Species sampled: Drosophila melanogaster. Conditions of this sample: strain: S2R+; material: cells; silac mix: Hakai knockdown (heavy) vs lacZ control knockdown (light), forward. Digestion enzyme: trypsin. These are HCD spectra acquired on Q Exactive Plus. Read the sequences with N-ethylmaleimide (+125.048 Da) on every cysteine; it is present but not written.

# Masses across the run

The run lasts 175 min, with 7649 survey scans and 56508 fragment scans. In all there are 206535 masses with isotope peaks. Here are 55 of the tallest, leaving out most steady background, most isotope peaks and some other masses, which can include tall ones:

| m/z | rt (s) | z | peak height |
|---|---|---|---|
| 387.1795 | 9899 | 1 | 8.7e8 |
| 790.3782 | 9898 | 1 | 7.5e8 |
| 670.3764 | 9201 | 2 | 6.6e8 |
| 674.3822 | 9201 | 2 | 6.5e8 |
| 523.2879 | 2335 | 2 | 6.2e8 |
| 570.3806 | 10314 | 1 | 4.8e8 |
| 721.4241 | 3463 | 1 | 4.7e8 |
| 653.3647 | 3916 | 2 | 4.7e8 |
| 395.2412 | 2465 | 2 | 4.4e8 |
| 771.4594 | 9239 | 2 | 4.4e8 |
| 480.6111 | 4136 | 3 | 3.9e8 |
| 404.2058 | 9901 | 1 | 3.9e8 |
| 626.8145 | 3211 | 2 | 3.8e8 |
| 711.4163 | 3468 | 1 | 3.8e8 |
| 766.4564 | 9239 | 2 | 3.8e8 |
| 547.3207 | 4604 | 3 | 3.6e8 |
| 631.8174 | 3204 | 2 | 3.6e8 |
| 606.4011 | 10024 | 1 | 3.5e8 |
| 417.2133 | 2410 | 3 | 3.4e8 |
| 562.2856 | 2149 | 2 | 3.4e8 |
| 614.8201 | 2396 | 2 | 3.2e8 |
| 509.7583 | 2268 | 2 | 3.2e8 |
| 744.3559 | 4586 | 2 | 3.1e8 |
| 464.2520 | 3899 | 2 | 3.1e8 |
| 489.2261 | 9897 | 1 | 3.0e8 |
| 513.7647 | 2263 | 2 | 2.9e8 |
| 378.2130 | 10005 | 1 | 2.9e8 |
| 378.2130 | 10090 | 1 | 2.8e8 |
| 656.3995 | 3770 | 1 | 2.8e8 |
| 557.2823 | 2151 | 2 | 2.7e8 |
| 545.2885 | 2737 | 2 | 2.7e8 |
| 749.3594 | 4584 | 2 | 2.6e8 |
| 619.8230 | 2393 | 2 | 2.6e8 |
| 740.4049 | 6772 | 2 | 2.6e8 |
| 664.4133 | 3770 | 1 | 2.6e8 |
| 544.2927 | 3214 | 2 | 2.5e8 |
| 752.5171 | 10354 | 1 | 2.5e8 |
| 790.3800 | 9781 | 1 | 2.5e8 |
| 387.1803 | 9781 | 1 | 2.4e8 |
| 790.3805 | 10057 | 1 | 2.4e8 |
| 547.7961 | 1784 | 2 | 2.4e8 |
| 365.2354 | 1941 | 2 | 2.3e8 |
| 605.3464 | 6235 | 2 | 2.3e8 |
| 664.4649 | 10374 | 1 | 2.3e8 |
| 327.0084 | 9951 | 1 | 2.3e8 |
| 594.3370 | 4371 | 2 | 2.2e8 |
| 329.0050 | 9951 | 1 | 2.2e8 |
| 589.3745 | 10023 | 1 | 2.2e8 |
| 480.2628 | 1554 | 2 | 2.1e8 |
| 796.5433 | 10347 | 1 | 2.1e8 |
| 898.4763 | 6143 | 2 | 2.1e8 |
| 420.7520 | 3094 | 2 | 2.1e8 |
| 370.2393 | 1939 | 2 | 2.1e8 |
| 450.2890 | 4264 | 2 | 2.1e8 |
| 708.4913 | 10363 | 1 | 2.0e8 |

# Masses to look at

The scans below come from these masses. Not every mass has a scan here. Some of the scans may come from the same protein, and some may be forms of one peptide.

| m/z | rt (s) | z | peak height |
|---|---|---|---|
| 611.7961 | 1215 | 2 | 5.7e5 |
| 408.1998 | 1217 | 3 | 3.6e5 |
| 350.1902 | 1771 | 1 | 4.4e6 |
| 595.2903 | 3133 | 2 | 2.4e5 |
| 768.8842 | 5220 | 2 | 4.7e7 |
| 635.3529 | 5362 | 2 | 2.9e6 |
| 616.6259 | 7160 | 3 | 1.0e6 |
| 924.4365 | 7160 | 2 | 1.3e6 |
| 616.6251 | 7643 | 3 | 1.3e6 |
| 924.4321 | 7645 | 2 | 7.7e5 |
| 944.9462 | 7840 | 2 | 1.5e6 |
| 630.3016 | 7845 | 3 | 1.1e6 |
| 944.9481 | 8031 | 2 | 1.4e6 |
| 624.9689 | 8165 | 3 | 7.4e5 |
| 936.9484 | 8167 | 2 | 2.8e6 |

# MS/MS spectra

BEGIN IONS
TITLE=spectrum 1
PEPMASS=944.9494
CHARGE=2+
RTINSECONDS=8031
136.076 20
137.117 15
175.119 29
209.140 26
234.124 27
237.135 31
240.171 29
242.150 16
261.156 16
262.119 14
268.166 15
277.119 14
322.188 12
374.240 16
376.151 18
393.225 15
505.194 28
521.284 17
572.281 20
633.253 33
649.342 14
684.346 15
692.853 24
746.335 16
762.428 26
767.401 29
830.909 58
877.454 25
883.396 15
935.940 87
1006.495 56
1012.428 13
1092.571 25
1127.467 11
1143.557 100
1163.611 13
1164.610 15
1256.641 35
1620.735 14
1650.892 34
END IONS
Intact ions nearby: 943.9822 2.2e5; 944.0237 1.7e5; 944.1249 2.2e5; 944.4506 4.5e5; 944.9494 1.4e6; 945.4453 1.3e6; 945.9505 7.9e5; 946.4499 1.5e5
Fragment matches:
- y1 +R, 175.119
- y2 +F, 322.188
- y3 +A, 393.225
- y4 +Q, 521.284
- y5 +Q, 649.342
- y6 +L, 762.428
- y7 +D, 877.454
- y8 +E, 1006.495
- y9 +H, 1143.557
- y9 2+, 572.281
- y10 +L, 1256.641
- y11 2+ +Q, 692.853
- y13 2+ +FE, 830.909
- b3 +[Acetyl]-ADF, 376.151
- b4 +E, 505.194
- b5 +Q, 633.253
- b6 +L, 746.335
- b7 +H, 883.396
- b9 +ED, 1127.467
- y11-NH3 2+, 684.346
- p-H2O 2+, 935.940
- int QL, 242.150
- int FE, 277.119
Best candidate: [Acetyl]-ADFEQLHEDLQQAFR
Conf.: high
Alternative assignments: none
Source protein: V-type proton ATPase catalytic subunit A isoform 2 (Vha68-2, Q27331)

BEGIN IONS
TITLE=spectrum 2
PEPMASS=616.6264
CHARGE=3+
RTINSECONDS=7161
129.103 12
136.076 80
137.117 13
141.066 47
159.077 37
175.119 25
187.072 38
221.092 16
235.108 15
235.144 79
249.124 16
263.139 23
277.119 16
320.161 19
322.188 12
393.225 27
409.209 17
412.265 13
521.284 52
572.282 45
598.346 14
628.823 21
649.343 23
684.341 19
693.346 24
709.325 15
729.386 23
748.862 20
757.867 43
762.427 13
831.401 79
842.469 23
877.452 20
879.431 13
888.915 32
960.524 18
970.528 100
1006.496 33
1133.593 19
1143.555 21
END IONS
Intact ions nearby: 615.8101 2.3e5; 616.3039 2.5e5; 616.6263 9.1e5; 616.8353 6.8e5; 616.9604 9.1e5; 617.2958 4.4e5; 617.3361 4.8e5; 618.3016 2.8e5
Against scan 1, this peptide measures about 41.03 Da lighter. The peaks in common include scan 1's y3, y4, y5, y6, y7, y8, y9 and y9 2+.
Fragment matches:
- y1 +R, 175.119
- y2 +F, 322.188
- y3 +A, 393.225
- y4 +Q, 521.284
- y5 +Q, 649.343
- y6 +L, 762.427
- y7 +D, 877.452
- y8 +E, 1006.496
- y9 +H, 1143.555
- y9 2+, 572.282
- y10 2+ +L, 628.823
- y11 2+ +Q[Deamidated], 693.346
- y12 2+ +E, 757.867
- y13 2+ +F, 831.401
- y14 2+ +D, 888.915
- b2 +AD, 187.072
- y11-H2O 2+, 684.341
- y12-H2O 2+, 748.862
- a2, 159.077
- int FE-CO, 249.124
- int FE, 277.119
Best candidate: ADFEQ[Deamidated]LHEDLQQAFR
Conf.: very high
Alternative assignments: none
Source protein: V-type proton ATPase catalytic subunit A isoform 2 (Vha68-2, Q27331)

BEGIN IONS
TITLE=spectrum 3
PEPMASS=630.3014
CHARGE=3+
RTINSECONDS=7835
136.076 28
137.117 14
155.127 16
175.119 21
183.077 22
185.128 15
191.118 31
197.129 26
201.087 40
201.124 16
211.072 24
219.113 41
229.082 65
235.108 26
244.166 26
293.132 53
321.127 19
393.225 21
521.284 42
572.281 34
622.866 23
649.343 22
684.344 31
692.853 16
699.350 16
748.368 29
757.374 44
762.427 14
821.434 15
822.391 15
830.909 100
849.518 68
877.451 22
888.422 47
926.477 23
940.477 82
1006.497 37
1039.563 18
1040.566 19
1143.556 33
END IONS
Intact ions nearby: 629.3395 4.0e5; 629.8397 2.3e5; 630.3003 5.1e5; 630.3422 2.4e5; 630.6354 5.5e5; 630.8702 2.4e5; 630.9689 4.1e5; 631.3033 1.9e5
Same neutral mass as scan 1, in a different charge state, but 3 min earlier. The peaks in common include that scan's y5, y6, y7, y8, y9, y9 2+, y11 2+ and y13 2+.
Fragment matches:
- y1 +R, 175.119
- y3 +AF, 393.225
- y4 +Q, 521.284
- y5 +Q, 649.343
- y6 +L, 762.427
- y7 +D, 877.451
- y8 +E, 1006.497
- y9 +H, 1143.556
- y9 2+, 572.281
- y11 2+ +QL, 692.853
- y12 2+ +E, 757.374
- y13 2+ +F, 830.909
- y14 2+ +D, 888.422
- b2 +[Acetyl]-AD, 229.082
- y11-NH3 2+, 684.344
- y12-H2O 2+, 748.368
- y13-NH3 2+, 822.391
- b2-H2O, 211.072
- a2, 201.087
- int AF-CO, 191.118
- int AF, 219.113
Best candidate: [Acetyl]-ADFEQLHEDLQQAFR
Conf.: moderate
Alternative assignments: none
Source protein: V-type proton ATPase catalytic subunit A isoform 2 (Vha68-2, Q27331), if the peptide is right

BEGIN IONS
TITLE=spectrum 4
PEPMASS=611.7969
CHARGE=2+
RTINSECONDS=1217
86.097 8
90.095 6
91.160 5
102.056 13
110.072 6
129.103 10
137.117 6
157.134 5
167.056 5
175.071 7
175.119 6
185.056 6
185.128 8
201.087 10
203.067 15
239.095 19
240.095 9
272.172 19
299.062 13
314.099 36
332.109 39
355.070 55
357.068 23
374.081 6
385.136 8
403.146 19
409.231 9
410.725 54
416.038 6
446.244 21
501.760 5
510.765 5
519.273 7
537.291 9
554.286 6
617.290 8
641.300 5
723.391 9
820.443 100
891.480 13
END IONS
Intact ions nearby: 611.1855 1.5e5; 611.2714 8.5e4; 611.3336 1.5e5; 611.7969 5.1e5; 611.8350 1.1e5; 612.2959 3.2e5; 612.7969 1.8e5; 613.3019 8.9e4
Fragment matches:
- y1 +R, 175.119
- y2 +P, 272.172
- y3 +H, 409.231
- y4 +Q, 537.291
- y6 +SV, 723.391
- y7 +P, 820.443
- y7 2+, 410.725
- y8 +A, 891.480
- y8 2+, 446.244
- y9 2+ +E, 510.765
- y10 2+ +S, 554.286
- b2 +DS, 203.067
- b3 +E, 332.109
- b4 +A, 403.146
- y9-H2O 2+, 501.760
- b2-H2O, 185.056
- b3-H2O, 314.099
- b4-H2O, 385.136
- a2, 175.071
- int EA, 201.087
- E immonium, 102.056
- H immonium, 110.072
Best candidate: DSEAPSVQHPR
Conf.: very high
Alternative assignments: none
Source protein: Cell cycle checkpoint control protein Rad9 (Rad9, O96533)

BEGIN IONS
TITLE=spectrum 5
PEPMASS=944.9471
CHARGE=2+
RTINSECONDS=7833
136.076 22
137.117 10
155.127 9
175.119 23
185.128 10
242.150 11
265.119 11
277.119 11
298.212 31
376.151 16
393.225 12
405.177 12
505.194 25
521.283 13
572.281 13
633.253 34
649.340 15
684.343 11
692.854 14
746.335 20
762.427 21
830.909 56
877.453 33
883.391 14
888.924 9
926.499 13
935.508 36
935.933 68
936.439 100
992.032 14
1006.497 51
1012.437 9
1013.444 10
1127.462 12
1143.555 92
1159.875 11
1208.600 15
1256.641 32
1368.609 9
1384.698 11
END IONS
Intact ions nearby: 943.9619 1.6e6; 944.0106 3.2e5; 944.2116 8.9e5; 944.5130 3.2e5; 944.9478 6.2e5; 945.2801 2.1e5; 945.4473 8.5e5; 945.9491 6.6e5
Same precursor as scan 1, but 3 min earlier. The peaks in common include that scan's y6, y7, y8, y9, y9 2+, y10, y11 2+ and y13 2+.
Fragment matches:
- y1 +R, 175.119
- y3 +AF, 393.225
- y4 +Q, 521.283
- y5 +Q, 649.340
- y6 +L, 762.427
- y7 +D, 877.453
- y8 +E, 1006.497
- y9 +H, 1143.555
- y9 2+, 572.281
- y10 +L, 1256.641
- y11 +Q, 1384.698
- y11 2+, 692.854
- y13 2+ +FE, 830.909
- b3 +[Acetyl]-ADF, 376.151
- b4 +E, 505.194
- b5 +Q, 633.253
- b6 +L, 746.335
- b7 +H, 883.391
- b8 +E, 1012.437
- b9 +D, 1127.462
- b11 +LQ, 1368.609
- y11-NH3 2+, 684.343
- p-H2O 2+, 935.933
- p-NH3 2+, 936.439
- int QL, 242.150
- int FE, 277.119
- int FEQ, 405.177
- b8 13C, 1013.444
Best candidate: [Acetyl]-ADFEQLHEDLQQAFR
Conf.: high
Alternative assignments: none
Source protein: V-type proton ATPase catalytic subunit A isoform 2 (Vha68-2, Q27331)

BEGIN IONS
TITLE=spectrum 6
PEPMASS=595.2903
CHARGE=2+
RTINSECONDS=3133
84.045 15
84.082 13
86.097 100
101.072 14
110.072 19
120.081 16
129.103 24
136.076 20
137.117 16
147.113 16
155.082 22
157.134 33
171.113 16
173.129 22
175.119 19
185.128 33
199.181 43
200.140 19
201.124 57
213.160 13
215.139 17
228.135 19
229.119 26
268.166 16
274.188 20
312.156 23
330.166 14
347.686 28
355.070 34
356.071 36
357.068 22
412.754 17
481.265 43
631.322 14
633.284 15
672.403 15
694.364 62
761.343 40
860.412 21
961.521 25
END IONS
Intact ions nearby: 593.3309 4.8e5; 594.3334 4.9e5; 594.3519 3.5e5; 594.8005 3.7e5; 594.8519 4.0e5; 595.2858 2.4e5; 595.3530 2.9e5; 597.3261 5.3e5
Fragment matches:
- y1 +R, 175.119
- y2 +V, 274.188
- y5 +DED, 633.284
- y6 +Q, 761.343
- y7 +V, 860.412
- b2 +DL, 229.119
- b3 +T, 330.166
- b3-H2O, 312.156
- a2, 201.124
- E-H2O immonium, 84.045
- L/I immonium, 86.097
- Q immonium, 101.072
Best candidate: DLTVQDEDVR
Conf.: very high
Alternative assignments: none
Source protein: Cell cycle checkpoint control protein Rad9 (Rad9, O96533)

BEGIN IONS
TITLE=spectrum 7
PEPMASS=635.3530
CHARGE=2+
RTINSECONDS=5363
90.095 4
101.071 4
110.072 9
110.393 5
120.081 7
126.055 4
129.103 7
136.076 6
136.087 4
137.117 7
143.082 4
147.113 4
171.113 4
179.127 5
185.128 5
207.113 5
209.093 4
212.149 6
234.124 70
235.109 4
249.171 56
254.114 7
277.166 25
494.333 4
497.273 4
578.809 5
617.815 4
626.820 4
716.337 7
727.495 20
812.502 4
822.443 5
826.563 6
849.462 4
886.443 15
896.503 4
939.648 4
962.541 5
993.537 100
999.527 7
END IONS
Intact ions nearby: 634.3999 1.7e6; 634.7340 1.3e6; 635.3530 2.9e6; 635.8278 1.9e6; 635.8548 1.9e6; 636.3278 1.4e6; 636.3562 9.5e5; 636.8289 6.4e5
Fragment matches: nothing assigned
Best candidate: no confident match

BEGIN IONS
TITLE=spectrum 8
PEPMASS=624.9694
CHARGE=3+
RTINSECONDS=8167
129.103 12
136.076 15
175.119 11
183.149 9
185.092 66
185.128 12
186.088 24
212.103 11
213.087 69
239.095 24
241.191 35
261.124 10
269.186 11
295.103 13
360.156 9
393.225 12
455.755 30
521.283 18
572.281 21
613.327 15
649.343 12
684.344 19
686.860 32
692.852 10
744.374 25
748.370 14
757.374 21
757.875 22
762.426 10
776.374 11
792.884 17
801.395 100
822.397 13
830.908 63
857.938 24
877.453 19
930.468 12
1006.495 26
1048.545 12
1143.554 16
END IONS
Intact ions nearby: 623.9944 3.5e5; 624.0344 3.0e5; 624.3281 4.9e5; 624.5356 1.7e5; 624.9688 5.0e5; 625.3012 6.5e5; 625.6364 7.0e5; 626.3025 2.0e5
Against scan 5, the neutral mass is about 15.99 Da lighter. Recurring here: that scan's y5, y6, y7, y8, y9, y9 2+, y11 2+ and y13 2+. Moved by the same mass: scan 5's b3 to 360.156.
Fragment matches:
- y1 +R, 175.119
- y3 +AF, 393.225
- y4 +Q, 521.283
- y5 +Q, 649.343
- y6 +L, 762.426
- y7 +D, 877.453
- y8 +E, 1006.495
- y9 +H, 1143.554
- y9 2+, 572.281
- y11 2+ +QL, 692.852
- y12 2+ +E, 757.374
- y13 2+ +F, 830.908
- b2 +[Delta:H(2)C(2)]-AD, 213.087
- b3 +F, 360.156
- y11-NH3 2+, 684.344
- y12-H2O 2+, 748.370
- y13-NH3 2+, 822.397
- a2, 185.092
- y12 2+ 13C, 757.875
Best candidate: [Delta:H(2)C(2)]-ADFEQLHEDLQQAFR
Conf.: moderate
Alternative assignments: none
Source protein: V-type proton ATPase catalytic subunit A isoform 2 (Vha68-2, Q27331), if the peptide is right

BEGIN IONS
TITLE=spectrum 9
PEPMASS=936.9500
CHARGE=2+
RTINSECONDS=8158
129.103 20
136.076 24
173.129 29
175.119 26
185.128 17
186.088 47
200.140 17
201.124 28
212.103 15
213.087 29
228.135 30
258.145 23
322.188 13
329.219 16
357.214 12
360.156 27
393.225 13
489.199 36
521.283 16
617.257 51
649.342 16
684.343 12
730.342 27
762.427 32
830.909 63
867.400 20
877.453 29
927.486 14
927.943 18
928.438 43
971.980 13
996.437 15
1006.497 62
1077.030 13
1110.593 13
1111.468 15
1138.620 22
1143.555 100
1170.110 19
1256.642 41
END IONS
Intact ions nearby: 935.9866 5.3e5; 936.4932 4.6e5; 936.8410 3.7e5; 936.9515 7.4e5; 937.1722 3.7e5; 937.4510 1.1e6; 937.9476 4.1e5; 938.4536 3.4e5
Against scan 5, this peptide measures about 15.99 Da lighter. Shared peaks include scan 5's y4, y5, y6, y7, y8, y9, y10 and y13 2+. Moved by the same mass: that scan's b3 to 360.156, b4 to 489.199, b5 to 617.257, b6 to 730.342, b7 to 867.400.
Fragment matches:
- y1 +R, 175.119
- y2 +F, 322.188
- y3 +A, 393.225
- y4 +Q, 521.283
- y5 +Q, 649.342
- y6 +L, 762.427
- y7 +D, 877.453
- y8 +E, 1006.497
- y9 +H, 1143.555
- y10 +L, 1256.642
- y13 2+ +FEQ, 830.909
- b2 +[Delta:H(2)C(2)]-AD, 213.087
- b3 +F, 360.156
- b4 +E, 489.199
- b5 +Q, 617.257
- b6 +L, 730.342
- b7 +H, 867.400
- b8 +E, 996.437
- b9 +D, 1111.468
- y11-NH3 2+, 684.343
- p-H2O 2+, 927.943
- p-NH3 2+, 928.438
Best candidate: [Delta:H(2)C(2)]-ADFEQLHEDLQQAFR
Conf.: high
Alternative assignments: none
Source protein: V-type proton ATPase catalytic subunit A isoform 2 (Vha68-2, Q27331)

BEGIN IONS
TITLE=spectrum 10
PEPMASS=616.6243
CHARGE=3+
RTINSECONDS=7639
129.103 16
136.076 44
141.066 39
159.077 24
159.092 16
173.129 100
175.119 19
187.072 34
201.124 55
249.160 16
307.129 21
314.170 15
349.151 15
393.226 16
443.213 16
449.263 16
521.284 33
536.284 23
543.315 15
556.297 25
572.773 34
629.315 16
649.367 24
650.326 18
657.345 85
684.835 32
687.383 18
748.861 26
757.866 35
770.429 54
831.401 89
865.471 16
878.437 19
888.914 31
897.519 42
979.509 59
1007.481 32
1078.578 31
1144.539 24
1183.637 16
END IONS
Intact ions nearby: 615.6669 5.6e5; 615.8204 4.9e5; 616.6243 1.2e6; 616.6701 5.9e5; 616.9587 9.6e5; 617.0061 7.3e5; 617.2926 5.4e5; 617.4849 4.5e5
Same precursor as scan 2, but 8 min later. A modification may sit on another residue here, which would move the fragments between the two sites. Recurring here: that scan's b2, y1, y3, y4, y12 2+, y13 2+ and y14 2+.
Fragment matches:
- y1 +R, 175.119
- y3 +AF, 393.226
- y4 +Q, 521.284
- y5 +Q[Deamidated], 650.326
- y7 +DL, 878.437
- y8 +E, 1007.481
- y9 +H, 1144.539
- y9 2+, 572.773
- y10 2+ +L, 629.315
- y12 2+ +EQ, 757.866
- y13 2+ +F, 831.401
- y14 2+ +D, 888.914
- b2 +AD, 187.072
- y11-NH3 2+, 684.835
- y12-H2O 2+, 748.861
- a2, 159.077
Best candidate: ADFEQLHEDLQ[Deamidated]QAFR
Conf.: high
Alternative assignments: none
Source protein: V-type proton ATPase catalytic subunit A isoform 2 (Vha68-2, Q27331)

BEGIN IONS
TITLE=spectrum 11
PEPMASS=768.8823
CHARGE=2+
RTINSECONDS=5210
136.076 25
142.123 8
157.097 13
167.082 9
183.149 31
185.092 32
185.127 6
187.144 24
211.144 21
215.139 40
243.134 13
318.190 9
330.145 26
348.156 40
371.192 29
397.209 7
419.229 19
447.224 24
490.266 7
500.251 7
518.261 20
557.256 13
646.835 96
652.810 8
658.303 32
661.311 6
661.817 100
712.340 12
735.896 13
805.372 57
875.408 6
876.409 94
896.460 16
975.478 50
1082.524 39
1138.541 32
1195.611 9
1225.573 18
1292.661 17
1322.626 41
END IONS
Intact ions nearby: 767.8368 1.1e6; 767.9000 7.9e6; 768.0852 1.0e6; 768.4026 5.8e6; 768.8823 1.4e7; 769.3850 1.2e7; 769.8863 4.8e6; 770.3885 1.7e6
Fragment matches:
- y1 +R[Label:13C(6)15N(4)], 185.127
- y3 +GE, 371.192
- y5 +AD, 557.256
- y6 +T, 658.303
- y7 +F, 805.372
- y8 +A, 876.409
- y9 +V, 975.478
- y10 +Y, 1138.541
- y11 +S, 1225.573
- y12 +P, 1322.626
- y12 2+, 661.817
- y13 2+ +T, 712.340
- b2 +IT, 215.139
- y12-H2O 2+, 652.810
- a2, 187.144
- int PS-CO, 157.097
- int PS-H2O, 167.082
- int PS, 185.092
- int PSY-H2O, 330.145
- int PSY, 348.156
- int VAFT, 419.229
- int PSYV, 447.224
- int PSYVA, 518.261
- Y immonium, 136.076
Best candidate: ITPSYVAFTADGER[Label:13C(6)15N(4)]
Conf.: very high
Alternative assignments: none
Source protein: Endoplasmic reticulum chaperone BiP (Hsc70-3, P29844)

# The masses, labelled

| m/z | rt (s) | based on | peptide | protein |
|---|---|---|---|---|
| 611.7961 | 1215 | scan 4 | DSEAPSVQHPR | Rad9 |
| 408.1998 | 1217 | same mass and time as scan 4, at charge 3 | DSEAPSVQHPR | Rad9 |
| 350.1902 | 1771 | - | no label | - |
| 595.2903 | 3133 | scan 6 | DLTVQDEDVR | Rad9 |
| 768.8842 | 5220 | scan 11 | ITPSYVAFTADGER[Label:13C(6)15N(4)] | Hsc70-3 |
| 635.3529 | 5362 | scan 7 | no label | - |
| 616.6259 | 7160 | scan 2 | ADFEQ[Deamidated]LHEDLQQAFR | Vha68-2 |
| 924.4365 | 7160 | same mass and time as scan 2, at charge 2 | ADFEQ[Deamidated]LHEDLQQAFR | Vha68-2 |
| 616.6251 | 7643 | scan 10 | ADFEQLHEDLQ[Deamidated]QAFR | Vha68-2 |
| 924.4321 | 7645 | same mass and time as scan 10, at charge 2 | ADFEQLHEDLQ[Deamidated]QAFR | Vha68-2 |
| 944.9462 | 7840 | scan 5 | [Acetyl]-ADFEQLHEDLQQAFR | Vha68-2 |
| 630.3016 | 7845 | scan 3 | [Acetyl]-ADFEQLHEDLQQAFR (uncertain) | Vha68-2, if the peptide is right |
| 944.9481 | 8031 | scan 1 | [Acetyl]-ADFEQLHEDLQQAFR | Vha68-2 |
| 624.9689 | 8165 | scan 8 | [Delta:H(2)C(2)]-ADFEQLHEDLQQAFR (uncertain) | Vha68-2, if the peptide is right |
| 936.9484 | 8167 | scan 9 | [Delta:H(2)C(2)]-ADFEQLHEDLQQAFR | Vha68-2 |

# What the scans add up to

- Scans 4 and 6: 2 peptides of Cell cycle checkpoint control protein Rad9 (Rad9, O96533). These scans cover residues 273-282 and 335-345 of its 456 residues.